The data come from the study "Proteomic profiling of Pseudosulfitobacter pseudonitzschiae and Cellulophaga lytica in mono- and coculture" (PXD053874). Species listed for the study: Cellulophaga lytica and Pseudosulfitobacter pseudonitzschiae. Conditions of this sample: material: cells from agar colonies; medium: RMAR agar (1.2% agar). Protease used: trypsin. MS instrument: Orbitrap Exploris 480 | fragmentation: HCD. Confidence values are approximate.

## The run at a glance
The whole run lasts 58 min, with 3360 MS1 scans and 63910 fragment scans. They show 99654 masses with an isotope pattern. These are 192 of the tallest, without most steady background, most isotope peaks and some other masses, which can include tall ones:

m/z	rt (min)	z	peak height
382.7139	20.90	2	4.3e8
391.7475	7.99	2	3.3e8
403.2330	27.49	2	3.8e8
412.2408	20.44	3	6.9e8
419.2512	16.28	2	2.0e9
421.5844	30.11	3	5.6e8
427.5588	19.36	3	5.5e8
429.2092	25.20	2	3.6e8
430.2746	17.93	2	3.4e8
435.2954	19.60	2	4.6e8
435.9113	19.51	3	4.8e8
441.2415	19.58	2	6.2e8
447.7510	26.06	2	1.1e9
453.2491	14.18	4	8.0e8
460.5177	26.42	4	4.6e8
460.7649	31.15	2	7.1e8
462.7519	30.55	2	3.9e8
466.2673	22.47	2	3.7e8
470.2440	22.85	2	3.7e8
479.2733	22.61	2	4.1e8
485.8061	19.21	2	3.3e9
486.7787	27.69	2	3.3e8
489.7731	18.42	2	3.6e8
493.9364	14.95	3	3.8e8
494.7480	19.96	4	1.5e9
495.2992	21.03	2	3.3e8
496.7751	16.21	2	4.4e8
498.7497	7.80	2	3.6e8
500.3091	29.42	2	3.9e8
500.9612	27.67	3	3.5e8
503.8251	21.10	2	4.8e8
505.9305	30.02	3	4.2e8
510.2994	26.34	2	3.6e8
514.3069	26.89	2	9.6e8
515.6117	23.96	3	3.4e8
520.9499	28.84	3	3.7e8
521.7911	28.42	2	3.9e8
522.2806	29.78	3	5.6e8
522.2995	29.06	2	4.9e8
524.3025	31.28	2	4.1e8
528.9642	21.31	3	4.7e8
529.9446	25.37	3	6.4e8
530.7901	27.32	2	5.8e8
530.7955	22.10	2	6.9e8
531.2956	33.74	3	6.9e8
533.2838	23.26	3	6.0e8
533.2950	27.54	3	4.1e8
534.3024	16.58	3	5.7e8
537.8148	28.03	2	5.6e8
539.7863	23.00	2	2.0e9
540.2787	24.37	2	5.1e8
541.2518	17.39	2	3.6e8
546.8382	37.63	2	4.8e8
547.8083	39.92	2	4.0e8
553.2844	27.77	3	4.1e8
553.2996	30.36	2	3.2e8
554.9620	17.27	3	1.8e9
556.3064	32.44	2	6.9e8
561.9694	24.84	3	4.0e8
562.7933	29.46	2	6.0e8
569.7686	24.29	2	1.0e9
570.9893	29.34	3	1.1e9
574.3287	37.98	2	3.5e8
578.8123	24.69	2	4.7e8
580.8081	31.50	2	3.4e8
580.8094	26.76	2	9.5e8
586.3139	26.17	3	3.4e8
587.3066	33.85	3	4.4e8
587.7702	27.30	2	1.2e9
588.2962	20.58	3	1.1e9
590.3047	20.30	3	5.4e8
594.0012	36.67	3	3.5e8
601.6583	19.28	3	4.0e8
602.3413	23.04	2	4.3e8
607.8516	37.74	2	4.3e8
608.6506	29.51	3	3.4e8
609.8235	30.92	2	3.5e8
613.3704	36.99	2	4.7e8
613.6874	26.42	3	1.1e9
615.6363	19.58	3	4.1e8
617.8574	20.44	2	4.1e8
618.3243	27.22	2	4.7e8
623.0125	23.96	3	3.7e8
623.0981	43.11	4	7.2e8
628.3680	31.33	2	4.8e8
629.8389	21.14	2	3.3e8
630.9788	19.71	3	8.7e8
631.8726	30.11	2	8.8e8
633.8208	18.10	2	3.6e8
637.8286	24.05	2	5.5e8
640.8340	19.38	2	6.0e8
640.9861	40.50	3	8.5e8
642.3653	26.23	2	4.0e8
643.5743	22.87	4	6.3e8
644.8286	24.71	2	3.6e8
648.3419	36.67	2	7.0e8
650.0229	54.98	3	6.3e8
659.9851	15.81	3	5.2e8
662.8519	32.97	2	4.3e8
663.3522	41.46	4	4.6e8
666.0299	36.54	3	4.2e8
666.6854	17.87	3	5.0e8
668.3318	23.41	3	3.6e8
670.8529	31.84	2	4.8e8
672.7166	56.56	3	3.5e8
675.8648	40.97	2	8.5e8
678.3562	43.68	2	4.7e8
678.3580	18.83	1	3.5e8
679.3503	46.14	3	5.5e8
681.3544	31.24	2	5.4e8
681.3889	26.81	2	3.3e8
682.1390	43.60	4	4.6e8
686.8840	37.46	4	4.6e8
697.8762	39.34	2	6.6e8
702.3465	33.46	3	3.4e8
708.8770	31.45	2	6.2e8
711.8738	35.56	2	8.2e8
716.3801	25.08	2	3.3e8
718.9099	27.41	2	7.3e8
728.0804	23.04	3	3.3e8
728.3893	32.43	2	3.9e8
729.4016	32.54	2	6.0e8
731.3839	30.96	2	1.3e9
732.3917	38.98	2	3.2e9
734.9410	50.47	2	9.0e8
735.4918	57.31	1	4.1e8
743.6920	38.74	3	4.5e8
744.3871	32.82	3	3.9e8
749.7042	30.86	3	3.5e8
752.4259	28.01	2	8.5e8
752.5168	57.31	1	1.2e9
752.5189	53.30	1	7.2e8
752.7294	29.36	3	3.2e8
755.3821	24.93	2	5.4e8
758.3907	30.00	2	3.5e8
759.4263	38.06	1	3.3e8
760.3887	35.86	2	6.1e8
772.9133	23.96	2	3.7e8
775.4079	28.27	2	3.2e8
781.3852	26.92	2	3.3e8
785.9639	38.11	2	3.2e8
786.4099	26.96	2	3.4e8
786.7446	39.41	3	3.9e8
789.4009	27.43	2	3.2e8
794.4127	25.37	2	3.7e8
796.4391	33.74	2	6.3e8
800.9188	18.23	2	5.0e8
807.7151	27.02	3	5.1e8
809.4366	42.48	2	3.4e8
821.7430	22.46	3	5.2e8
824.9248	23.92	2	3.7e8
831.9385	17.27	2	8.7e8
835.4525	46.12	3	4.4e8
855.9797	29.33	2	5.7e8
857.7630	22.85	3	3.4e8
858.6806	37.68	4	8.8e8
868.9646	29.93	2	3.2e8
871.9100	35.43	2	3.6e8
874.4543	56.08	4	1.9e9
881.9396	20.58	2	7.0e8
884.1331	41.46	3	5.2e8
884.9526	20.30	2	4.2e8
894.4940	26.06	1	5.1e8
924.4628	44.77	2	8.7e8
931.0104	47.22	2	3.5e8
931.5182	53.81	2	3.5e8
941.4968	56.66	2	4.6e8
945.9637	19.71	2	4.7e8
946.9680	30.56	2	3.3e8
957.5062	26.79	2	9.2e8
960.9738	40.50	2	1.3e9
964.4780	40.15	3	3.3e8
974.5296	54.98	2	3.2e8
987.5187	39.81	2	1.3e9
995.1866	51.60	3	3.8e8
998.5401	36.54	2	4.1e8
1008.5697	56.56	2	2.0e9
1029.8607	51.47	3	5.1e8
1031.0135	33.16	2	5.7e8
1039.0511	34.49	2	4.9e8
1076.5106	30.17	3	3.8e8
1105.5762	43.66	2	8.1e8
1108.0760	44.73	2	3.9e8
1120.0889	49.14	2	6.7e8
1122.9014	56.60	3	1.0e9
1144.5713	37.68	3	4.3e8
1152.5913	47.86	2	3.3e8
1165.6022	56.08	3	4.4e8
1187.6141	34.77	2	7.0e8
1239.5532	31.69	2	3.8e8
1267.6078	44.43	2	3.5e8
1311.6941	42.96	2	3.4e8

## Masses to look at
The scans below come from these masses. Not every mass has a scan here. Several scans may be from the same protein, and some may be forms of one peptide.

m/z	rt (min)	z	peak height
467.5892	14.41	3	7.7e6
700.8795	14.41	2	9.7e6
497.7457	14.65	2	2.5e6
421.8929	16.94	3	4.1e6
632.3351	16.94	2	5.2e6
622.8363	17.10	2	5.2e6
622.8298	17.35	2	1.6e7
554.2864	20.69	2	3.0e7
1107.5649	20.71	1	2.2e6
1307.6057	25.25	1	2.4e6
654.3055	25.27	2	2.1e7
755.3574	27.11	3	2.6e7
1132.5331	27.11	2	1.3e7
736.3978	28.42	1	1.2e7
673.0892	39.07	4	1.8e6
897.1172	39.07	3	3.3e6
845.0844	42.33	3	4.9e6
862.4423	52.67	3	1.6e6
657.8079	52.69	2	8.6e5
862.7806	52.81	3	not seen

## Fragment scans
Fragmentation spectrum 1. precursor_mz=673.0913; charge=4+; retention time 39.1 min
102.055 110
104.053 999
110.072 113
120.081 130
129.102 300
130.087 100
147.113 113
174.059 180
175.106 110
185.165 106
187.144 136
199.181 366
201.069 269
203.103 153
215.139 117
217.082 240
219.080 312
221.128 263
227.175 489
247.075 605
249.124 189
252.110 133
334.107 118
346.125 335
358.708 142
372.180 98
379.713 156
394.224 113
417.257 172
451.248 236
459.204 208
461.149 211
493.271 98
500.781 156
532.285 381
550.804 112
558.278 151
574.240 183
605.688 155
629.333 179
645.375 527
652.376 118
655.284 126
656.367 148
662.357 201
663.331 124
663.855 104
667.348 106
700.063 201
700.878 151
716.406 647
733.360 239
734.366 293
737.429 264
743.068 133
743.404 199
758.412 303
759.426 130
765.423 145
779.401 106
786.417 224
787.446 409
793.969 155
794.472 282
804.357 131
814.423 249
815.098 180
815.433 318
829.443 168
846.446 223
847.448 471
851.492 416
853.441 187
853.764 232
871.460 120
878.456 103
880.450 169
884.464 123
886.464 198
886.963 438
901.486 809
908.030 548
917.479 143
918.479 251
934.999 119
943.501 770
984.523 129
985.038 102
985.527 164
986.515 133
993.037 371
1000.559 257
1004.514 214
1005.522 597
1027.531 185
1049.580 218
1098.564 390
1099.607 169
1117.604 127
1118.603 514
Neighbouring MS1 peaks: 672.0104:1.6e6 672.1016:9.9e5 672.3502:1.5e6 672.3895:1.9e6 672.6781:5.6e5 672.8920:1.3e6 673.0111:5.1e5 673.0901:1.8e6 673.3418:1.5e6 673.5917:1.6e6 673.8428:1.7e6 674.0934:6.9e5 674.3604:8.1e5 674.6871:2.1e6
Matched peaks: 417.257 -> y3+ +NKR; 532.285 -> y4+ +D; 645.375 -> y5+ +I; 716.406 -> y6+ +A; 358.708 -> y6++; 787.446 -> y7+ +A; 394.224 -> y7++; 901.486 -> y8+ +N; 451.248 -> y8++; 1000.559 -> y9+ +V; 500.781 -> y9++; 1099.607 -> y10+ +V; 700.878 -> y13++ +ATE; 829.443 -> y15++ +EK; 886.963 -> y16++ +D; 943.501 -> y17++ +I; 629.333 -> y17+++; 993.037 -> y18++ +V; 662.357 -> y18+++; 1049.580 -> y19++ +L; 700.063 -> y19+++; 743.068 -> y20+++ +E; 815.098 -> y22+++ +SE; 853.441 -> y23+++ +D; 247.075 -> b2+ +MD; 334.107 -> b3+ +S; 804.357 -> b7+; 884.464 -> y8-NH3+; 656.367 -> y12-H2O++; 878.456 -> y16-NH3++; 934.999 -> y17-NH3++; 984.523 -> y18-NH3++; 219.080 -> a2+; 217.082 -> internal SE; 346.125 -> internal SEE; 372.180 -> internal EEL; 461.149 -> internal DSEE; 102.055 -> immonium E; 104.053 -> immonium M; 743.404 -> y20+++ 13C; 815.433 -> y22+++ 13C
Best match: MDSEELVIDEKATEVVNAAIDNKR
Confidence: 0.99
Source protein: S-adenosylmethionine:tRNA ribosyltransferase-isomerase (queA, F0RDQ5)
Probable second peptide in the scan: LLLSAIANWQSK (2+, m/z 672.39): 147.113 -> y1+; 227.175 -> b2+; 733.360 -> y6+; 846.446 -> y7+; 1004.514 -> y9+; 1117.604 -> y10+

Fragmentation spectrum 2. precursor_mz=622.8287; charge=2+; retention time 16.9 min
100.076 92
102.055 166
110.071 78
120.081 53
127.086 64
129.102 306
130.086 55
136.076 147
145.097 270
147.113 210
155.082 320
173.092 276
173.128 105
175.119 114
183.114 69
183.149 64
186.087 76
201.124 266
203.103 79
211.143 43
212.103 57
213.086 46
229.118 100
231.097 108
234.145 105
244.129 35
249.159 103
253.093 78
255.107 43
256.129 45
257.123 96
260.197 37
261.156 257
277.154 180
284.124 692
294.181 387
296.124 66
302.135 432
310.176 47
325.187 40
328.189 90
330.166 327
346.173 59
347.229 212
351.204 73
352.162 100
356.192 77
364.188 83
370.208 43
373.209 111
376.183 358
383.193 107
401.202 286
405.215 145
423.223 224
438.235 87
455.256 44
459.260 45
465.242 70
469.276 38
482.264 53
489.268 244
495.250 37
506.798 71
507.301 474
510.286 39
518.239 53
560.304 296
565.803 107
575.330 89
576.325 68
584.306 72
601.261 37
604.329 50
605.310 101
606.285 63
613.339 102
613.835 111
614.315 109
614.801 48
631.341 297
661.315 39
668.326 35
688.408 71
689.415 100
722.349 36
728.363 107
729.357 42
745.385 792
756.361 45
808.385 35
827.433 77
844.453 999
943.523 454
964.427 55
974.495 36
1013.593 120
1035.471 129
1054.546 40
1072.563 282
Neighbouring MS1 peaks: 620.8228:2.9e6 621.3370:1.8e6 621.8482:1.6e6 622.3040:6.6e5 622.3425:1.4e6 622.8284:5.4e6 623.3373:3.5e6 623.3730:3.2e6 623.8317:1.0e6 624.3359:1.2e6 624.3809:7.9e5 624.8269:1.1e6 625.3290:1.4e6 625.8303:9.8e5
Matched peaks: 147.113 -> y1+ +K; 261.156 -> y2+ +N; 376.183 -> y3+ +D; 489.268 -> y4+ +I; 560.304 -> y5+ +A; 631.341 -> y6+ +A; 745.385 -> y7+ +N; 844.453 -> y8+ +V; 943.523 -> y9+ +V; 1072.563 -> y10+ +E; 173.092 -> b2+ +AT; 302.135 -> b3+ +E; 401.202 -> b4+ +V; 614.315 -> b6+ +VN; 129.102 -> y1-H2O+; 130.086 -> y1-NH3+; 244.129 -> y2-NH3+; 728.363 -> y7-NH3+; 364.188 -> y7-H2O++; 827.433 -> y8-NH3+; 1054.546 -> y10-H2O+; 155.082 -> b2-H2O+; 284.124 -> b3-H2O+; 383.193 -> b4-H2O+; 482.264 -> b5-H2O+; 668.326 -> b7-NH3+; 145.097 -> a2+; 373.209 -> a4+; 186.087 -> internal NA; 201.124 -> internal EV-CO; 203.103 -> internal TE-CO; 213.086 -> internal TE-H2O; 229.118 -> internal EV; 231.097 -> internal TE; 257.123 -> internal NAA; 310.176 -> internal EVV-H2O; 328.189 -> internal EVV; 330.166 -> internal TEV; 356.192 -> internal VNAA; 370.208 -> internal NAAI; 102.055 -> immonium E
Best match: ATEVVNAAIDNK
Confidence: 0.99
Source protein: S-adenosylmethionine:tRNA ribosyltransferase-isomerase (queA, F0RDQ5)

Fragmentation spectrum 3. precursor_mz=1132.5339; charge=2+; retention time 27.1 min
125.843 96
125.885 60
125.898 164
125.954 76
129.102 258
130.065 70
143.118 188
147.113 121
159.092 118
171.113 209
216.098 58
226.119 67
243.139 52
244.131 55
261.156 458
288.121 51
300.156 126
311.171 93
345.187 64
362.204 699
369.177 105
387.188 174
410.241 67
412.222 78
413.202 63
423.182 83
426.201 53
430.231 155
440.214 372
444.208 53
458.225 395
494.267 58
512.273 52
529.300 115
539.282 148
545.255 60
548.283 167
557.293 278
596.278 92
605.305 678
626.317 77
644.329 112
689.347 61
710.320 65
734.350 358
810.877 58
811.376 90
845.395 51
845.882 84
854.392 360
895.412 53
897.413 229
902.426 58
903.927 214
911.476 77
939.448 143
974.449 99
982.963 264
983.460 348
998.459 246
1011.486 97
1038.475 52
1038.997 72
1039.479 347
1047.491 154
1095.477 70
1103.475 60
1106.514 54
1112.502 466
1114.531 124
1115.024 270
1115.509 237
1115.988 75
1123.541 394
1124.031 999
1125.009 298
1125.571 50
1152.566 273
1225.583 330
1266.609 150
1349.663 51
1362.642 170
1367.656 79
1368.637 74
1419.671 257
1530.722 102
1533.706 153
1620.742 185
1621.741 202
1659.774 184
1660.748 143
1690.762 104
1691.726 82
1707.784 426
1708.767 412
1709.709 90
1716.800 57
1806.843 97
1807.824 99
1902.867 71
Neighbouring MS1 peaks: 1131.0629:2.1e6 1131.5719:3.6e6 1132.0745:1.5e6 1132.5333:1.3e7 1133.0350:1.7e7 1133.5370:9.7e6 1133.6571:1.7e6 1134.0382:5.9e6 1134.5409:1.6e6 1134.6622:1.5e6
Matched peaks: 147.113 -> y1+ +K; 261.156 -> y2+ +N; 362.204 -> y3+ +T; 548.283 -> y4+ +W; 605.305 -> y5+ +G; 734.350 -> y6+ +E; 897.413 -> y7+ +Y; 998.459 -> y8+ +T; 1112.502 -> y9+ +N; 1225.583 -> y10+ +L; 1362.642 -> y11+ +H; 1419.671 -> y12+ +G; 1533.706 -> y13+ +N; 1620.742 -> y14+ +S; 810.877 -> y14++; 1707.784 -> y15+ +S; 854.392 -> y15++; 1806.843 -> y16+ +V; 903.927 -> y16++; 939.448 -> y17++ +A; 982.963 -> y18++ +S; 1047.491 -> y19++ +E; 171.113 -> b2+ +GL; 300.156 -> b3+ +E; 387.188 -> b4+ +S; 458.225 -> b5+ +A; 557.293 -> b6+ +V; 644.329 -> b7+ +S; 845.395 -> b9+ +SN; 902.426 -> b10+ +G; 1039.479 -> b11+ +H; 1152.566 -> b12+ +L; 1266.609 -> b13+ +N; 1367.656 -> b14+ +T; 1530.722 -> b15+ +Y; 1659.774 -> b16+ +E; 1716.800 -> b17+ +G; 1902.867 -> b18+ +W; 129.102 -> y1-H2O+; 244.131 -> y2-NH3+; 1095.477 -> y9-NH3+; 1690.762 -> y15-NH3+; 845.882 -> y15-NH3++; 895.412 -> y16-NH3++; 974.449 -> y18-NH3++; 1038.475 -> y19-H2O++; 369.177 -> b4-H2O+; 440.214 -> b5-H2O+; 539.282 -> b6-H2O+; 626.317 -> b7-H2O+; 143.118 -> a2+; 430.231 -> a5+; 529.300 -> a6+; 1011.486 -> a11+; 1123.541 -> parent-H2O++; 1124.031 -> parent-NH3++; 216.098 -> internal NT; 288.121 -> internal ESA; 159.092 -> immonium W; 811.376 -> y14++ 13C; 983.460 -> y18++ 13C; 1621.741 -> y14+ 13C
Best match: GLESAVSSNGHLNTYEGWTNK
Confidence: 0.99
Source protein: S-adenosylmethionine:tRNA ribosyltransferase-isomerase (queA, F0RDQ5)

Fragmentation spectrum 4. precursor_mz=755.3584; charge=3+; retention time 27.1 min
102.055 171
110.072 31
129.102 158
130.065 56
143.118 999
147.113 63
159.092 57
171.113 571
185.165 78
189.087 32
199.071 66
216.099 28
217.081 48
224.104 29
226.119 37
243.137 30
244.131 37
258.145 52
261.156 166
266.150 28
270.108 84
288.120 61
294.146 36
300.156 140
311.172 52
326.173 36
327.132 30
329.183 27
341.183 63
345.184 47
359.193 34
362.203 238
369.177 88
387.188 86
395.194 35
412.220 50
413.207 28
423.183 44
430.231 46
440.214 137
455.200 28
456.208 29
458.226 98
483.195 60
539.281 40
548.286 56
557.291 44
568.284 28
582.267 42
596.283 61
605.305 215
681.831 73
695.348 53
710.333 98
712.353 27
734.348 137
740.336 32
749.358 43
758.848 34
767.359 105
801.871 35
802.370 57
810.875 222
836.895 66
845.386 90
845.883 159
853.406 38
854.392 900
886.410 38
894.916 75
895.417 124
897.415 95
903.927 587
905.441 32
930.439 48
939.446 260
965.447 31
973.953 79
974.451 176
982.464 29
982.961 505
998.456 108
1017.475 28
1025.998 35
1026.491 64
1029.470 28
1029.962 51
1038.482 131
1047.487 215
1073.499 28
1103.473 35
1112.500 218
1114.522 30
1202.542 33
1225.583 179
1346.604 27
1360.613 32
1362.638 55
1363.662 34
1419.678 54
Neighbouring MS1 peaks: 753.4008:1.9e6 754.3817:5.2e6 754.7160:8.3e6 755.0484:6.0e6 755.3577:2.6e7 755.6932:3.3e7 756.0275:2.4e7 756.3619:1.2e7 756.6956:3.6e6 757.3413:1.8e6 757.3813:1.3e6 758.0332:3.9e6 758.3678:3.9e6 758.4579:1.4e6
Same neutral mass as scan 3, in a different charge state and at about the same time. The peaks in common include scan 3's y11+, y12+, y14++, y15++, y16++, y17++, y18++ and y19++.
Matched peaks: 147.113 -> y1+ +K; 261.156 -> y2+ +N; 362.203 -> y3+ +T; 548.286 -> y4+ +W; 605.305 -> y5+ +G; 734.348 -> y6+ +E; 897.415 -> y7+ +Y; 998.456 -> y8+ +T; 1112.500 -> y9+ +N; 1225.583 -> y10+ +L; 1362.638 -> y11+ +H; 681.831 -> y11++; 1419.678 -> y12+ +G; 710.333 -> y12++; 767.359 -> y13++ +N; 810.875 -> y14++ +S; 854.392 -> y15++ +S; 903.927 -> y16++ +V; 939.446 -> y17++ +A; 982.961 -> y18++ +S; 1047.487 -> y19++ +E; 171.113 -> b2+ +GL; 300.156 -> b3+ +E; 387.188 -> b4+ +S; 458.226 -> b5+ +A; 557.291 -> b6+ +V; 129.102 -> y1-H2O+; 244.131 -> y2-NH3+; 758.848 -> y13-NH3++; 801.871 -> y14-H2O++; 802.370 -> y14-NH3++; 845.883 -> y15-NH3++; 894.916 -> y16-H2O++; 895.417 -> y16-NH3++; 930.439 -> y17-H2O++; 973.953 -> y18-H2O++; 974.451 -> y18-NH3++; 1038.482 -> y19-H2O++; 369.177 -> b4-H2O+; 440.214 -> b5-H2O+; 539.281 -> b6-H2O+; 143.118 -> a2+; 359.193 -> a4+; 430.231 -> a5+; 749.358 -> parent-H2O+++; 189.087 -> internal ES-CO; 199.071 -> internal ES-H2O; 216.099 -> internal NT; 217.081 -> internal ES; 258.145 -> internal SAV; 270.108 -> internal ESA-H2O; 288.120 -> internal ESA; 311.172 -> internal LNT-H2O; 329.183 -> internal LNT; 102.055 -> immonium E; 110.072 -> immonium H; 159.092 -> immonium W
Best match: GLESAVSSNGHLNTYEGWTNK
Confidence: 0.99
Source protein: S-adenosylmethionine:tRNA ribosyltransferase-isomerase (queA, F0RDQ5)

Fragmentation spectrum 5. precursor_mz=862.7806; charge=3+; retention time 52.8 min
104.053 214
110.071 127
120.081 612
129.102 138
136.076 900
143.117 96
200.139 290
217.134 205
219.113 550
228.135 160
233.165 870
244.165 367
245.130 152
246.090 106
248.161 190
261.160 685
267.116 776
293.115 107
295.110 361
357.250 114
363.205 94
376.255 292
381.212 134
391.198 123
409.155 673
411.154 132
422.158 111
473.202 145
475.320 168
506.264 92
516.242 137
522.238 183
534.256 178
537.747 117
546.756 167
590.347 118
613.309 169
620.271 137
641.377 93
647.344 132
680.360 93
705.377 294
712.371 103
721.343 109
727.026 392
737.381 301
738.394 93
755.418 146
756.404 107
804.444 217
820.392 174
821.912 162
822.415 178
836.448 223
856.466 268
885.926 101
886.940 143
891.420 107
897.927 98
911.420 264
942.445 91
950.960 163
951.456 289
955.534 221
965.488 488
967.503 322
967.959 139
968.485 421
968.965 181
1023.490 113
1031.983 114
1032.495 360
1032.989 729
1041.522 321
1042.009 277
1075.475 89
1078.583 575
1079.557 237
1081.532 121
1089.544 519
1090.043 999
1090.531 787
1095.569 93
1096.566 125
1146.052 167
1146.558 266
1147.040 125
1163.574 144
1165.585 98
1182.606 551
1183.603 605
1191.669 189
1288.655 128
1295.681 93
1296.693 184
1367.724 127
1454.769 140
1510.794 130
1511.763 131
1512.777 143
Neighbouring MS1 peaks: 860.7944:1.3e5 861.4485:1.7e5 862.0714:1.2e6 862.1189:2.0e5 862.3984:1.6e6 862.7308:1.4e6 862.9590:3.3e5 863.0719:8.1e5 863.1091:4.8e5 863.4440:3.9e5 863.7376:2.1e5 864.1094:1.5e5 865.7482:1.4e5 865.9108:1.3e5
Matched peaks: 244.165 -> y2+ +PK; 357.250 -> y3+ +L; 641.377 -> y5+ +FH; 755.418 -> y6+ +N; 856.466 -> y7+ +T; 955.534 -> y8+ +V; 1089.544 -> y19++; 261.160 -> b2+ +FI; 129.102 -> y1-H2O+; 738.394 -> y6-NH3+; 1032.495 -> y18-NH3++; 233.165 -> a2+; 473.202 -> internal PPYD; 620.271 -> internal PPYDF; 104.053 -> immonium M; 110.071 -> immonium H; 120.081 -> immonium F; 136.076 -> immonium Y; 1032.989 -> y18-NH3++ 13C; 1090.043 -> y19++ 13C
Best match: FIFPPYDFSIANSMVTNFHLPK at M+1
Confidence: 0.70
Close rivals: FIFPPYDFSIAN[Deamidated]SMVTNFHLPK (0.20)
Source protein: S-adenosylmethionine:tRNA ribosyltransferase-isomerase (queA, F0RDQ5)

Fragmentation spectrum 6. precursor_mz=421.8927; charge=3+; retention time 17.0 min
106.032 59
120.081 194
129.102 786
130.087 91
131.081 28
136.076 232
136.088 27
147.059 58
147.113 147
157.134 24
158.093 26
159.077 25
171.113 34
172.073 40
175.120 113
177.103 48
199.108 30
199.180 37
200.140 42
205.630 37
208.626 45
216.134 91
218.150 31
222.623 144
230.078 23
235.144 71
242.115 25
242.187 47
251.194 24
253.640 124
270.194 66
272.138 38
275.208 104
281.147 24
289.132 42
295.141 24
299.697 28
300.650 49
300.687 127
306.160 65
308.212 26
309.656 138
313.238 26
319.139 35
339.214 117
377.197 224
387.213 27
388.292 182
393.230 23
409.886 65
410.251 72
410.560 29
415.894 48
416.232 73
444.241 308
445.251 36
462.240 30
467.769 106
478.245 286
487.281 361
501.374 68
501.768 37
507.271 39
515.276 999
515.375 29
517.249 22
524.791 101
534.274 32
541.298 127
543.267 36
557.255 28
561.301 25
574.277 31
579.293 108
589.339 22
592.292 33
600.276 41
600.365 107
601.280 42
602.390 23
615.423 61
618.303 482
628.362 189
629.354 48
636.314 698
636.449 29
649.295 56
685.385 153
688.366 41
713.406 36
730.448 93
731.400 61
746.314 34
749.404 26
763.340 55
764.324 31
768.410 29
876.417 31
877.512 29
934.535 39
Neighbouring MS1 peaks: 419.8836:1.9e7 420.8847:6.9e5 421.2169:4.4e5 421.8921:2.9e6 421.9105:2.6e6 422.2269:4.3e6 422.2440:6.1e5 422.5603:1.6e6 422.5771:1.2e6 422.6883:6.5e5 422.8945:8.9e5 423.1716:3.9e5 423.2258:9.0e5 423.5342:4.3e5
Matched peaks: 175.120 -> y1+ +R; 306.160 -> y2+ +M; 377.197 -> y3+ +A; 478.245 -> y4+ +T; 579.293 -> y5+ +T; 636.314 -> y6+ +G; 749.404 -> y7+ +I; 270.194 -> b2+ +RI; 444.241 -> b3+ +C[+71.0371]; 222.623 -> b3++; 515.276 -> b4+ +A; 628.362 -> b5+ +I; 685.385 -> b6+ +G; 158.093 -> y1-NH3+; 289.132 -> y2-NH3+; 281.147 -> y5-H2O++; 618.303 -> y6-H2O+; 309.656 -> y6-H2O++; 487.281 -> a4+; 600.365 -> a5+; 415.894 -> parent-H2O+++; 131.081 -> internal GT-CO; 159.077 -> internal GT; 171.113 -> internal IG; 416.232 -> parent-H2O+++ 13C
Best match: RIC[+71.0371]AIGTTAMR
Confidence: 0.90
Source protein: S-adenosylmethionine:tRNA ribosyltransferase-isomerase (queA, F0RDQ5)
Probable second peptide in the scan: SKNGFDNLIKK (3+, m/z 421.91): 147.113 -> y1+; 216.134 -> b2+; 275.208 -> y2+; 388.292 -> y3+; 501.374 -> y4+; 615.423 -> y5+; 649.295 -> b6+; 730.448 -> y6+; 763.340 -> b7+; 876.417 -> b8+; 877.512 -> y7+; 934.535 -> y8+

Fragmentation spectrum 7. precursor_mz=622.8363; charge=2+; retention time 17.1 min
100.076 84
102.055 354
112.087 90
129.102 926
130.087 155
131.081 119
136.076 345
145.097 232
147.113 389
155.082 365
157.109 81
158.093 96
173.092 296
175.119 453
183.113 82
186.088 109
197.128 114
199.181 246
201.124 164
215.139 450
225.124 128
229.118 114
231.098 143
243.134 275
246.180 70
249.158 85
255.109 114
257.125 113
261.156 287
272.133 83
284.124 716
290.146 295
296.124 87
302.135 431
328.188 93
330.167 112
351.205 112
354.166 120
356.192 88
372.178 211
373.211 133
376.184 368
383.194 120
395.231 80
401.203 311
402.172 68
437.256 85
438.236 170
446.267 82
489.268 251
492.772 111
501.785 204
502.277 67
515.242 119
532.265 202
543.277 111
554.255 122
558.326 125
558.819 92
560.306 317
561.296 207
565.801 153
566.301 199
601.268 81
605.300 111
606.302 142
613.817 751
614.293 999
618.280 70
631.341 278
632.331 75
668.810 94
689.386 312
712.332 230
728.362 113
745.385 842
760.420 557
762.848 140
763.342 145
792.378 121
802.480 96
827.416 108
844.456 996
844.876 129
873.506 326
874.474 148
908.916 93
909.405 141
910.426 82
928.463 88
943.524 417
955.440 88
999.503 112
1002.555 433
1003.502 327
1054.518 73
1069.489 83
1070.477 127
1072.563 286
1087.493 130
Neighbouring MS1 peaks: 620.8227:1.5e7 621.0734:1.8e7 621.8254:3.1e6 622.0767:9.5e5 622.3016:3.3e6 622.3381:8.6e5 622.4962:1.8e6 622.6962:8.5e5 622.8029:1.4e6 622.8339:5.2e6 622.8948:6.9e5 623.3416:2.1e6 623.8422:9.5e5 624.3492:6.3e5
The same precursor as scan 2 and at about the same time. Shared peaks include scan 2's y3+, y4+, y5+, y6+, y7+, y8+, y9+ and y10+.
Matched peaks: 147.113 -> y1+ +K; 261.156 -> y2+ +N; 376.184 -> y3+ +D; 489.268 -> y4+ +I; 560.306 -> y5+ +A; 631.341 -> y6+ +A; 745.385 -> y7+ +N; 844.456 -> y8+ +V; 943.524 -> y9+ +V; 1072.563 -> y10+ +E; 173.092 -> b2+ +AT; 302.135 -> b3+ +E; 401.203 -> b4+ +V; 129.102 -> y1-H2O+; 130.087 -> y1-NH3+; 543.277 -> y5-NH3+; 728.362 -> y7-NH3+; 155.082 -> b2-H2O+; 284.124 -> b3-H2O+; 383.194 -> b4-H2O+; 145.097 -> a2+; 373.211 -> a4+; 613.817 -> parent-H2O++; 257.125 -> internal NAA; 328.188 -> internal EVV; 330.167 -> internal TEV; 356.192 -> internal VNAA; 102.055 -> immonium E
Best match: ATEVVNAAIDNK
Confidence: 0.90
Source protein: S-adenosylmethionine:tRNA ribosyltransferase-isomerase (queA, F0RDQ5)

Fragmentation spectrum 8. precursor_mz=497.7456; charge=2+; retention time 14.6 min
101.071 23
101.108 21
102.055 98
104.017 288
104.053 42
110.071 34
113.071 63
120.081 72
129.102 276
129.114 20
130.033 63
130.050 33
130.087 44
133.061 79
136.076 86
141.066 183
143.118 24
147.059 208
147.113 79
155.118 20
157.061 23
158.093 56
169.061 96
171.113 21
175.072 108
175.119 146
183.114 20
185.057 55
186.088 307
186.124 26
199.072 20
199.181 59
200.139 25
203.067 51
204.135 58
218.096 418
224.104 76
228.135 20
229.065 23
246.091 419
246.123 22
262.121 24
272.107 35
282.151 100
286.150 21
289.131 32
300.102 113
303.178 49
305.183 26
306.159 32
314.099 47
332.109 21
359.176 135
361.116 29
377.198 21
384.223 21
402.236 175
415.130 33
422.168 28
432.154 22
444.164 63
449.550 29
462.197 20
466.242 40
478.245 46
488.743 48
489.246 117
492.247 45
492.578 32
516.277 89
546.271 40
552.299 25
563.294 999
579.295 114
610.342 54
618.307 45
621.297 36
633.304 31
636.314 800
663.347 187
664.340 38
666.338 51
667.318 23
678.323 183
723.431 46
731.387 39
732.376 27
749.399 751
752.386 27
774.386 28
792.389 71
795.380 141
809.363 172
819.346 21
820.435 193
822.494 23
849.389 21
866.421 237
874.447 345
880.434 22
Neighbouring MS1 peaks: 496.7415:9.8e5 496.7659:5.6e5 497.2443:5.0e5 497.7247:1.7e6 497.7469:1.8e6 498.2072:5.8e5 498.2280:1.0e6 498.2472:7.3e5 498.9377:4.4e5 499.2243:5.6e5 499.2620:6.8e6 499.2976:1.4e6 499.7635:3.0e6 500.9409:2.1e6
Relative to scan 6, the neutral mass is about 269.18 Da lighter. Recurring here: that scan's y1+, y2+, y3+, y4+, y5+, y6+ and y7+. Moved by the same mass: that scan's b4+ to 246.091 (b2+ here), b5+ to 359.176 (b3+ here).
Matched peaks: 175.119 -> y1+ +R; 306.159 -> y2+ +M; 377.198 -> y3+ +A; 478.245 -> y4+ +T; 579.295 -> y5+ +T; 636.314 -> y6+ +G; 749.399 -> y7+ +I; 820.435 -> y8+ +A; 246.091 -> b2+ +C[+71.0371]A; 359.176 -> b3+ +I; 158.093 -> y1-NH3+; 289.131 -> y2-NH3+; 618.307 -> y6-H2O+; 731.387 -> y7-H2O+; 732.376 -> y7-NH3+; 147.059 -> a1+; 218.096 -> a2+; 488.743 -> parent-H2O++; 104.053 -> immonium M; 129.114 -> immonium R
Best match: C[+71.0371]AIGTTAMR
Confidence: 0.90
Source protein: S-adenosylmethionine:tRNA ribosyltransferase-isomerase (queA, F0RDQ5)

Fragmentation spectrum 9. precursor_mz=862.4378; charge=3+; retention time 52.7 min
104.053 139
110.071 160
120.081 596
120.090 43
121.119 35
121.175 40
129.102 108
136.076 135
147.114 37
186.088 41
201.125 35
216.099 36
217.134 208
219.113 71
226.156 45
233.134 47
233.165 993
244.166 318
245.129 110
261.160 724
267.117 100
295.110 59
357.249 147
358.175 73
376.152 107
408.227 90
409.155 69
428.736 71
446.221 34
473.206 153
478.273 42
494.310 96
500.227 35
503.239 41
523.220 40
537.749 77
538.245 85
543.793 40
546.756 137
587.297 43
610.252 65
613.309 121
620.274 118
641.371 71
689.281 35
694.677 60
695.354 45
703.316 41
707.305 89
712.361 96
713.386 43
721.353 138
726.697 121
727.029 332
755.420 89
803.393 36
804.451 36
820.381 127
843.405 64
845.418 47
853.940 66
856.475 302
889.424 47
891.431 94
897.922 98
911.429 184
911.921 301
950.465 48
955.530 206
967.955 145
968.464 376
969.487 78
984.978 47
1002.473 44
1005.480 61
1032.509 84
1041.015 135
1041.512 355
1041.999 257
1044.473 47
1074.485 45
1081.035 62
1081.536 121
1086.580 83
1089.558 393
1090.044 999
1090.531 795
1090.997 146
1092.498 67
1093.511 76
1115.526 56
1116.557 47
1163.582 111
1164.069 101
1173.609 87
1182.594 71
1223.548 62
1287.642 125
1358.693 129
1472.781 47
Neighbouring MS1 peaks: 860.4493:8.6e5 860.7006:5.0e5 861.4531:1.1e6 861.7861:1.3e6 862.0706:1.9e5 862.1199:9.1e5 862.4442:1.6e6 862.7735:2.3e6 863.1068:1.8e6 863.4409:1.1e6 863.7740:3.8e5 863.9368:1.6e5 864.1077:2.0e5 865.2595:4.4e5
Matched peaks: 147.114 -> y1+ +K; 244.166 -> y2+ +P; 357.249 -> y3+ +L; 494.310 -> y4+ +H; 641.371 -> y5+ +F; 755.420 -> y6+ +N; 856.475 -> y7+ +T; 428.736 -> y7++; 955.530 -> y8+ +V; 478.273 -> y8++; 1086.580 -> y9+ +M; 543.793 -> y9++; 1173.609 -> y10+ +S; 1287.642 -> y11+ +N; 1358.693 -> y12+ +A; 1041.015 -> y18++; 726.697 -> y19+++ +P; 261.160 -> b2+ +FI; 408.227 -> b3+ +F; 129.102 -> y1-H2O+; 226.156 -> y2-H2O+; 1032.509 -> y18-NH3++; 1081.035 -> y19-NH3++; 233.165 -> a2+; 358.175 -> internal PPY; 376.152 -> internal PYD; 473.206 -> internal PPYD; 500.227 -> internal TNFH; 523.220 -> internal PYDF; 610.252 -> internal PYDFS; 620.274 -> internal PPYDF; 707.305 -> internal PPYDFS; 104.053 -> immonium M; 110.071 -> immonium H; 120.081 -> immonium F; 136.076 -> immonium Y; 1081.536 -> y19-NH3++ 13C
Best match: FIFPPYDFSIANSMVTNFHLPK
Confidence: 0.99
Source protein: S-adenosylmethionine:tRNA ribosyltransferase-isomerase (queA, F0RDQ5)

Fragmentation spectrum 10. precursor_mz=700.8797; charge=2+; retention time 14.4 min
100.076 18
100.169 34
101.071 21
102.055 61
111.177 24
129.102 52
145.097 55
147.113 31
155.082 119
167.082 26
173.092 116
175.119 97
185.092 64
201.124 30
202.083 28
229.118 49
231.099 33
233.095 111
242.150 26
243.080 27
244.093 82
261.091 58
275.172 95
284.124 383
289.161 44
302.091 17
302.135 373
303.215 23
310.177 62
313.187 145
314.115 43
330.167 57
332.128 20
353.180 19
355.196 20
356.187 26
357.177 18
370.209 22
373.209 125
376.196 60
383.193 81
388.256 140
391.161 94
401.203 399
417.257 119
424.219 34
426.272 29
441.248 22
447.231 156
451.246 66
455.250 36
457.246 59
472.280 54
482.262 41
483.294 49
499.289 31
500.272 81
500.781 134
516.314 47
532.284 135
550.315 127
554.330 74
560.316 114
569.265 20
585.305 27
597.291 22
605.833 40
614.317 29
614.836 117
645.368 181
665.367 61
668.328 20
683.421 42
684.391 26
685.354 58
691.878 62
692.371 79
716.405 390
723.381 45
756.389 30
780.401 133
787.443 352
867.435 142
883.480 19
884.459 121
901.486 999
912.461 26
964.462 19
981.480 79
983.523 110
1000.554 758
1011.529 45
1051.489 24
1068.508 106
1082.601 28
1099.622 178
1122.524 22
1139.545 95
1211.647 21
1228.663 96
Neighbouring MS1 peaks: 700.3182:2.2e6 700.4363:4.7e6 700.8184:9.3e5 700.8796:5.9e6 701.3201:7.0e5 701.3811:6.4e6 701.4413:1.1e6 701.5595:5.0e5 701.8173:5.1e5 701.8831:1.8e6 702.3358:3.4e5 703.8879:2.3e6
Against scan 7, this peptide measures about 156.09 Da heavier. Shared peaks include scan 7's b2+, b3+ and b4+. Moved by the same mass: scan 7's y4+ to 645.368 (y5+ here), y5+ to 716.405 (y6+ here), y6+ to 787.443 (y7+ here), y7+ to 901.486 (y8+ here), y8+ to 1000.554 (y9+ here).
Matched peaks: 175.119 -> y1+ +R; 303.215 -> y2+ +K; 417.257 -> y3+ +N; 532.284 -> y4+ +D; 645.368 -> y5+ +I; 716.405 -> y6+ +A; 787.443 -> y7+ +A; 901.486 -> y8+ +N; 451.246 -> y8++; 1000.554 -> y9+ +V; 500.781 -> y9++; 1099.622 -> y10+ +V; 550.315 -> y10++; 1228.663 -> y11+ +E; 614.836 -> y11++; 665.367 -> y12++ +T; 173.092 -> b2+ +AT; 302.135 -> b3+ +E; 401.203 -> b4+ +V; 500.272 -> b5+ +V; 614.317 -> b6+ +N; 685.354 -> b7+ +A; 756.389 -> b8+ +A; 883.480 -> y8-H2O+; 884.459 -> y8-NH3+; 983.523 -> y9-NH3+; 1082.601 -> y10-NH3+; 1211.647 -> y11-NH3+; 605.833 -> y11-H2O++; 155.082 -> b2-H2O+; 284.124 -> b3-H2O+; 383.193 -> b4-H2O+; 482.262 -> b5-H2O+; 597.291 -> b6-NH3+; 668.328 -> b7-NH3+; 145.097 -> a2+; 373.209 -> a4+; 472.280 -> a5+; 691.878 -> parent-H2O++; 692.371 -> parent-NH3++; 201.124 -> internal EV-CO; 229.118 -> internal EV; 231.099 -> internal TE; 313.187 -> internal VVN; 330.167 -> internal TEV; 370.209 -> internal NAAI; 102.055 -> immonium E
Best match: ATEVVNAAIDNKR
Confidence: 0.99
Source protein: S-adenosylmethionine:tRNA ribosyltransferase-isomerase (queA, F0RDQ5)
Probable second peptide in the scan: EMASNSGYIASNR (2+, m/z 700.32): 261.091 -> b2+; 289.161 -> y2+; 332.128 -> b3+; 376.196 -> y3+; 447.231 -> y4+; 560.316 -> y5+; 723.381 -> y6+; 780.401 -> y7+; 867.435 -> y8+; 981.480 -> y9+; 1068.508 -> y10+; 1139.545 -> y11+

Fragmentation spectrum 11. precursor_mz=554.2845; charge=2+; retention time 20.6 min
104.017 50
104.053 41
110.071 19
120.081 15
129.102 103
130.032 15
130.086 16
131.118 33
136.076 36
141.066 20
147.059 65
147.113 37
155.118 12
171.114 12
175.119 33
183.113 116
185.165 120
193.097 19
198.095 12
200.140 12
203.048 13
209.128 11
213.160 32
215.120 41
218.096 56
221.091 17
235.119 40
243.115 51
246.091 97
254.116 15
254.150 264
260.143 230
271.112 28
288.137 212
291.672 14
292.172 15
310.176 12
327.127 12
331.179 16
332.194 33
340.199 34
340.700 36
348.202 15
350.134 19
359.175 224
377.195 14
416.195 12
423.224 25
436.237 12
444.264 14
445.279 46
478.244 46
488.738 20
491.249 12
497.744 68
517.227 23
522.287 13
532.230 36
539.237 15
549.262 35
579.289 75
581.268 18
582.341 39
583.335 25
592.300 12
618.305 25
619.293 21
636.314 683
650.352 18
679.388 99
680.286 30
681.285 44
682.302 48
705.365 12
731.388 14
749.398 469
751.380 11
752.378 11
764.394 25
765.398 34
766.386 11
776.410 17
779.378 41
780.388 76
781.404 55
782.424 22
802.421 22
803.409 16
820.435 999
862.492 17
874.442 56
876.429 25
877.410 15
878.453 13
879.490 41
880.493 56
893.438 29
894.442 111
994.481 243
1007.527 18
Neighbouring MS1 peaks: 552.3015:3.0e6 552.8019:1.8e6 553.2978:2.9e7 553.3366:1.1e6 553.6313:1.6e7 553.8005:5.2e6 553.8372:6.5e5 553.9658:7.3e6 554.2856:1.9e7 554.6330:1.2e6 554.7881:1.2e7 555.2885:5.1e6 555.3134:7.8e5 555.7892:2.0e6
Compared with scan 8, the neutral mass is about 113.08 Da heavier. Recurring here: that scan's y1+, y3+, y4+, y5+, y6+, y7+ and y8+. Shifted by that mass: that scan's b2+ to 359.175 (b3+ here).
Matched peaks: 175.119 -> y1+ +R; 377.195 -> y3+ +AM; 478.244 -> y4+ +T; 579.289 -> y5+ +T; 636.314 -> y6+ +G; 749.398 -> y7+ +I; 820.435 -> y8+ +A; 994.481 -> y9+ +C[+71.0371]; 497.744 -> y9++; 288.137 -> b2+ +IC[+71.0371]; 359.175 -> b3+ +A; 802.421 -> b8+; 618.305 -> y6-H2O+; 619.293 -> y6-NH3+; 803.409 -> y8-NH3+; 488.738 -> y9-H2O++; 260.143 -> a2+; 331.179 -> a3+; 171.114 -> internal IG; 218.096 -> internal C[+71.0371]A-CO; 246.091 -> internal C[+71.0371]A; 416.195 -> internal C[+71.0371]AIG; 104.053 -> immonium M
Best match: IC[+71.0371]AIGTTAMR
Confidence: 0.90
Source protein: S-adenosylmethionine:tRNA ribosyltransferase-isomerase (queA, F0RDQ5)
Probable second peptide in the scan: KAGYEMVVTPHIGQK (3+, m/z 553.30): 147.113 -> y1+; 200.140 -> b2+; 332.194 -> y3+; 445.279 -> y4+; 679.388 -> y6+; 779.378 -> b7+

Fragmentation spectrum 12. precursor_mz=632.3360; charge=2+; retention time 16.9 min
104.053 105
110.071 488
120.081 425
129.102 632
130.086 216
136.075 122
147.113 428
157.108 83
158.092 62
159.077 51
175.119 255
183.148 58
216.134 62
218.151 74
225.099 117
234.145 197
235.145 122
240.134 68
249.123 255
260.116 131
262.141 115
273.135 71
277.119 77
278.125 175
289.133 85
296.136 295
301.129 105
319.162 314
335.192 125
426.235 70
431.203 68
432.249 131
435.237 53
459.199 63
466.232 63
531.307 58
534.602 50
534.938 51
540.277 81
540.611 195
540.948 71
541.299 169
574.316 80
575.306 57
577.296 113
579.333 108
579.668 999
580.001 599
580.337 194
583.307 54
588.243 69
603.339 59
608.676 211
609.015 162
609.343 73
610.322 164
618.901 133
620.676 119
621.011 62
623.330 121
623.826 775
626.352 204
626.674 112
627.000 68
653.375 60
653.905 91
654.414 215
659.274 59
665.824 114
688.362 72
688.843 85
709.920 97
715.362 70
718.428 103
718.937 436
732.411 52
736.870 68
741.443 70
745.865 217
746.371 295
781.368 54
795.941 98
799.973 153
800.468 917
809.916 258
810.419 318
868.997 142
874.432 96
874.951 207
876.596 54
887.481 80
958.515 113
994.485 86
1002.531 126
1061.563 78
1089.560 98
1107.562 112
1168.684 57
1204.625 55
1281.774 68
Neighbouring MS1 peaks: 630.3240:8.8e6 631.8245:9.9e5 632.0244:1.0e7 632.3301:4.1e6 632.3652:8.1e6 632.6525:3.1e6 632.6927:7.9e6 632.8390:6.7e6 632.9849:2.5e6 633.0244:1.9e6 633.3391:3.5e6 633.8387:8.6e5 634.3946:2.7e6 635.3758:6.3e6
Compared with scan 11, the neutral mass is about 156.10 Da heavier. The peaks in common include scan 11's y1+ and y9+. Moved by the same mass: that scan's b8+ to 958.515 (b9+ here).
Matched peaks: 175.119 -> y1+ +R; 994.485 -> y9+; 1107.562 -> y10+ +I; 887.481 -> b8+; 958.515 -> b9+ +A; 1089.560 -> b10+ +M; 157.108 -> y1-H2O+; 158.092 -> y1-NH3+; 289.133 -> y2-NH3+; 426.235 -> b3-H2O+; 435.237 -> b8-H2O++; 1061.563 -> a10+; 623.330 -> parent-H2O++; 623.826 -> parent-NH3++; 104.053 -> immonium M
Best match: RIC[+71.0371]AIGTTAMR
Confidence: 0.90
Source protein: S-adenosylmethionine:tRNA ribosyltransferase-isomerase (queA, F0RDQ5)
Probable second peptide in the scan: ASHYEAPIRKPLVIGDK (3+, m/z 632.03): 147.113 -> y1+; 159.077 -> b2+; 262.141 -> y2+; 296.136 -> b3+; 319.162 -> y3+; 432.249 -> y4+; 459.199 -> b4+; 588.243 -> b5+

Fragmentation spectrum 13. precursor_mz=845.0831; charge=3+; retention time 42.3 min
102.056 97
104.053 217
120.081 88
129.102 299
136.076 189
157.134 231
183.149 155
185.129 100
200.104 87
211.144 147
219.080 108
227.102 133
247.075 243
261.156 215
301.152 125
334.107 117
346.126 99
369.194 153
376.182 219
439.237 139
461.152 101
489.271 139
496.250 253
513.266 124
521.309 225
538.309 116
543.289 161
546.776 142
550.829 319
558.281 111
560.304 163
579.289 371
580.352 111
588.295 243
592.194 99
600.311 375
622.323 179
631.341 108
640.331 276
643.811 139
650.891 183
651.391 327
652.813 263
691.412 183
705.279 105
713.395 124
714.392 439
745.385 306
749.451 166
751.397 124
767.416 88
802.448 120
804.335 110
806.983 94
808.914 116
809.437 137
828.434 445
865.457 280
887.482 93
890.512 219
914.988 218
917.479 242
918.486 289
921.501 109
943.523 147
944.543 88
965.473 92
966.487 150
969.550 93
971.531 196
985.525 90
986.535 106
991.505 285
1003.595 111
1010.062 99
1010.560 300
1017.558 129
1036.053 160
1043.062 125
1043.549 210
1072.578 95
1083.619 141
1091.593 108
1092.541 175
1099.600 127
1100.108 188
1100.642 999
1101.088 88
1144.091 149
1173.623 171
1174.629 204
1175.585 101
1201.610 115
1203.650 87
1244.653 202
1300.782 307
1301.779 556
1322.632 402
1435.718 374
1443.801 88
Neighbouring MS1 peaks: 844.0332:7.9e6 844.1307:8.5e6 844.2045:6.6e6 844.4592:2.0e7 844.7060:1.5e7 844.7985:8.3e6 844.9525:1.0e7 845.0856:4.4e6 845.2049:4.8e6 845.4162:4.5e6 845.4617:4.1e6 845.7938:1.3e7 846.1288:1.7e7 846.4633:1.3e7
Relative to scan 1, the neutral mass is about 156.11 Da lighter. Recurring here: that scan's b2+ and b3+. Shifted by that mass: that scan's y3+ to 261.156 (y2+ here), y4+ to 376.182 (y3+ here), y5+ to 489.271 (y4+ here), y6+ to 560.304 (y5+ here), y7+ to 631.341 (y6+ here).
Matched peaks: 261.156 -> y2+ +NK; 376.182 -> y3+ +D; 489.271 -> y4+ +I; 560.304 -> y5+ +A; 631.341 -> y6+ +A; 745.385 -> y7+ +N; 943.523 -> y9+ +VV; 1072.578 -> y10+ +E; 1173.623 -> y11+ +T; 1244.653 -> y12+ +A; 751.397 -> y14++ +EK; 808.914 -> y15++ +D; 865.457 -> y16++ +I; 914.988 -> y17++ +V; 971.531 -> y18++ +L; 1036.053 -> y19++ +E; 1144.091 -> y21++ +SE; 1201.610 -> y22++ +D; 247.075 -> b2+ +MD; 334.107 -> b3+ +S; 592.194 -> b5+ +EE; 705.279 -> b6+ +L; 804.335 -> b7+ +V; 129.102 -> y1-H2O+; 219.080 -> a2+; 346.126 -> internal SEE; 461.152 -> internal DSEE; 102.056 -> immonium E; 104.053 -> immonium M; 1174.629 -> y11+ 13C
Best match: MDSEELVIDEKATEVVNAAIDNK
Confidence: 0.99
Source protein: S-adenosylmethionine:tRNA ribosyltransferase-isomerase (queA, F0RDQ5)
Probable second peptide in the scan: RQTNTINYTTELPLAQGIKFNL (3+, m/z 845.79): 521.309 -> y4+; 691.412 -> y6+; 714.392 -> b6+; 828.434 -> b7+; 890.512 -> y8+; 1003.595 -> y9+; 1092.541 -> b9+; 1322.632 -> b11+; 1435.718 -> b12+

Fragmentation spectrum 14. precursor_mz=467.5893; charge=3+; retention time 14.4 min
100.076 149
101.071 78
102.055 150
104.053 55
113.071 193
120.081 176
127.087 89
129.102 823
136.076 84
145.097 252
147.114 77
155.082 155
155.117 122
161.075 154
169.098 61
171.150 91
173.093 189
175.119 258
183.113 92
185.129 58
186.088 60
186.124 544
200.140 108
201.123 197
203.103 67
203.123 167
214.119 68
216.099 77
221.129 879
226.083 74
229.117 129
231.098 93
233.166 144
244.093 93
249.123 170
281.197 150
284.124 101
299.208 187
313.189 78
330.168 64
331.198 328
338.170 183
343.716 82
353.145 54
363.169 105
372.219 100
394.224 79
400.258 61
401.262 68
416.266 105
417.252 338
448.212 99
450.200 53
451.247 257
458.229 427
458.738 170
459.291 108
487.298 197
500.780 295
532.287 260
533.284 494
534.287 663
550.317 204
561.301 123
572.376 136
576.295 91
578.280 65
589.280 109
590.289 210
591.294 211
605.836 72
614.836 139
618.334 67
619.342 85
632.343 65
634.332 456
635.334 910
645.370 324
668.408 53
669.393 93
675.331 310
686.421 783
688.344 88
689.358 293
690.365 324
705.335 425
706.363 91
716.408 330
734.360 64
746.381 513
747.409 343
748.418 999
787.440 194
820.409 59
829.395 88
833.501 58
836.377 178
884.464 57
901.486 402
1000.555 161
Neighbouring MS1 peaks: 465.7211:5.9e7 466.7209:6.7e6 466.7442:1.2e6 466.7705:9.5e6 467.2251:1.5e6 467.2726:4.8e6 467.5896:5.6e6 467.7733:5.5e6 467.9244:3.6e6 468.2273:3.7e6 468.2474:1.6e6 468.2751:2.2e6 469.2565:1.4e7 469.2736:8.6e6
Same neutral mass as scan 10, at another charge and at about the same time. Shared peaks include that scan's y6+, y7+, y8+, y8++, y9+, y9++, y10++ and y11++.
Matched peaks: 175.119 -> y1+ +R; 417.252 -> y3+ +NK; 532.287 -> y4+ +D; 645.370 -> y5+ +I; 716.408 -> y6+ +A; 787.440 -> y7+ +A; 394.224 -> y7++; 901.486 -> y8+ +N; 451.247 -> y8++; 1000.555 -> y9+ +V; 500.780 -> y9++; 550.317 -> y10++ +V; 614.836 -> y11++ +E; 173.093 -> b2+ +AT; 884.464 -> y8-NH3+; 605.836 -> y11-H2O++; 155.082 -> b2-H2O+; 284.124 -> b3-H2O+; 145.097 -> a2+; 102.055 -> immonium E
Best match: ATEVVNAAIDNKR
Confidence: 0.99
Source protein: S-adenosylmethionine:tRNA ribosyltransferase-isomerase (queA, F0RDQ5)
Probable second peptide in the scan: TFNLKPSK (2+, m/z 467.77): 147.114 -> y1+; 249.123 -> b2+; 331.198 -> y3+; 363.169 -> b3+; 459.291 -> y4+; 572.376 -> y5+; 686.421 -> y6+

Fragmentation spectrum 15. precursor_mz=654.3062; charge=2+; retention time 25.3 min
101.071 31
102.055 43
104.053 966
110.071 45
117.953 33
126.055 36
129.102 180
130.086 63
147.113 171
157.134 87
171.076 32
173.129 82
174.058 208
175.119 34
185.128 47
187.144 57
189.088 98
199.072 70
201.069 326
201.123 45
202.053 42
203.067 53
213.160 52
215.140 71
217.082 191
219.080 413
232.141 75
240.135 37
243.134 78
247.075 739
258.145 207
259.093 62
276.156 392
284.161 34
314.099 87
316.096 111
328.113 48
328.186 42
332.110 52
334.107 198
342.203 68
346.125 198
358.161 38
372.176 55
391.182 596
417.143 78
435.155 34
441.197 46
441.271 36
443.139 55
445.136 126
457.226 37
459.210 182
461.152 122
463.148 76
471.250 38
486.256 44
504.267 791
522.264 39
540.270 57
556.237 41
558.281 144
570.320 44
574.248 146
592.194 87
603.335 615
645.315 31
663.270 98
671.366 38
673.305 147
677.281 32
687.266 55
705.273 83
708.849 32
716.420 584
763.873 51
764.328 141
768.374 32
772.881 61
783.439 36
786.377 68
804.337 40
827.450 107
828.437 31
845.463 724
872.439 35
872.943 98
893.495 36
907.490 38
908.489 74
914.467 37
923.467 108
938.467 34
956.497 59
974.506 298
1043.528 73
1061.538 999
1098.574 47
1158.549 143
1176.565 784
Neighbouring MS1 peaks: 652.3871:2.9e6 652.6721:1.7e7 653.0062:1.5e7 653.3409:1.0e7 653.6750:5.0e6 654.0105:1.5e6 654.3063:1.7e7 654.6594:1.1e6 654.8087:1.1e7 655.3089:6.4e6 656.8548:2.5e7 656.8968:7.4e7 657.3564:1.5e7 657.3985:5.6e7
Against scan 13, this peptide measures about 1225.63 Da lighter. Shared peaks include scan 13's b2+, b3+, b5+ and b6+.
Matched peaks: 147.113 -> y1+ +K; 276.156 -> y2+ +E; 391.182 -> y3+ +D; 504.267 -> y4+ +I; 603.335 -> y5+ +V; 716.420 -> y6+ +L; 845.463 -> y7+ +E; 974.506 -> y8+ +E; 1061.538 -> y9+ +S; 1176.565 -> y10+ +D; 247.075 -> b2+ +MD; 334.107 -> b3+ +S; 463.148 -> b4+ +E; 592.194 -> b5+ +E; 705.273 -> b6+ +L; 129.102 -> y1-H2O+; 130.086 -> y1-NH3+; 258.145 -> y2-H2O+; 486.256 -> y4-H2O+; 827.450 -> y7-H2O+; 828.437 -> y7-NH3+; 956.497 -> y8-H2O+; 1043.528 -> y9-H2O+; 522.264 -> y9-H2O++; 1158.549 -> y10-H2O+; 316.096 -> b3-H2O+; 445.136 -> b4-H2O+; 687.266 -> b6-H2O+; 219.080 -> a2+; 435.155 -> a4+; 677.281 -> a6+; 189.088 -> internal SE-CO; 199.072 -> internal SE-H2O; 203.067 -> internal DS; 213.160 -> internal LV; 215.140 -> internal EL-CO; 217.082 -> internal SE; 243.134 -> internal EL; 259.093 -> internal EE; 314.099 -> internal DSE-H2O; 328.113 -> internal SEE-H2O; 328.186 -> internal VID; 332.110 -> internal DSE; 342.203 -> internal ELV; 346.125 -> internal SEE; 358.161 -> internal IDE; 372.176 -> internal EEL; 441.271 -> internal LVID; 459.210 -> internal SEEL; 461.152 -> internal DSEE; 102.055 -> immonium E; 104.053 -> immonium M
Best match: MDSEELVIDEK
Confidence: 0.99
Source protein: S-adenosylmethionine:tRNA ribosyltransferase-isomerase (queA, F0RDQ5)

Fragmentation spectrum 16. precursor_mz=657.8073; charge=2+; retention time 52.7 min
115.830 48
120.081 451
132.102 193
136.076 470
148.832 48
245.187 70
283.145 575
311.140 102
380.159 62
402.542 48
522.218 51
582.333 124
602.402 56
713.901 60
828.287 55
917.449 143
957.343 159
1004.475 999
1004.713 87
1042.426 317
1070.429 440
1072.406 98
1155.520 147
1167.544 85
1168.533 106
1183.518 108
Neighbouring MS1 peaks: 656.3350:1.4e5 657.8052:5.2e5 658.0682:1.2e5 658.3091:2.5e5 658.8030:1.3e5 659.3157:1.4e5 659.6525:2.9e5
Matched peaks: 132.102 -> y1+ +I; 245.187 -> y2+ +I; 917.449 -> y8+; 1004.475 -> y9+ +S; 1167.544 -> y10+ +Y; 311.140 -> b2+ +FY; 957.343 -> b8+; 1070.429 -> b9+ +L; 1183.518 -> b10+ +I; 380.159 -> b3-H2O+; 283.145 -> a2+; 1155.520 -> a10+; 120.081 -> immonium F; 136.076 -> immonium Y
Best match: FYSYGDAMLII + a sodium ion in place of a proton (+21.982 Da) (site open)
Confidence: 0.90
Source protein: S-adenosylmethionine:tRNA ribosyltransferase-isomerase (queA, F0RDQ5)

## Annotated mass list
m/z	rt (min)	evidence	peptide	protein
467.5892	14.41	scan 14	ATEVVNAAIDNKR	queA
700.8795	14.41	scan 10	ATEVVNAAIDNKR	queA
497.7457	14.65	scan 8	C[+71.0371]AIGTTAMR	queA
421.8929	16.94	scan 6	RIC[+71.0371]AIGTTAMR	queA
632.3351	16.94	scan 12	RIC[+71.0371]AIGTTAMR	queA
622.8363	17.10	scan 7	ATEVVNAAIDNK	queA
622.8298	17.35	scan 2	ATEVVNAAIDNK	queA
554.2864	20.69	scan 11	IC[+71.0371]AIGTTAMR	queA
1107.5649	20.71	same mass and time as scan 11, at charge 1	IC[+71.0371]AIGTTAMR	queA
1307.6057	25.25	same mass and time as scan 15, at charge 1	MDSEELVIDEK	queA
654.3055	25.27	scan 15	MDSEELVIDEK	queA
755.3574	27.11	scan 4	GLESAVSSNGHLNTYEGWTNK	queA
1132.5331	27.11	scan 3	GLESAVSSNGHLNTYEGWTNK	queA
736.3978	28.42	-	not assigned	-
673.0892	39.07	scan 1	MDSEELVIDEKATEVVNAAIDNKR	queA
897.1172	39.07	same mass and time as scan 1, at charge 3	MDSEELVIDEKATEVVNAAIDNKR	queA
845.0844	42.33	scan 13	MDSEELVIDEKATEVVNAAIDNK	queA
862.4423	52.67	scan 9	FIFPPYDFSIANSMVTNFHLPK	queA
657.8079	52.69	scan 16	FYSYGDAMLII with a sodium ion in place of a proton (+21.982 Da) (unlocalised)	queA
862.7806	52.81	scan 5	FIFPPYDFSIANSMVTNFHLPK at M+1 (uncertain)	queA

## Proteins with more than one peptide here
- Scans 1, 2, 3, 4, 5, 6, 7, 8, 9, 10, 11, 12, 13, 14, 15 and 16: 11 peptides of S-adenosylmethionine:tRNA ribosyltransferase-isomerase (queA, F0RDQ5). These scans cover residues 232-309 and 339-349 of its 349 residues.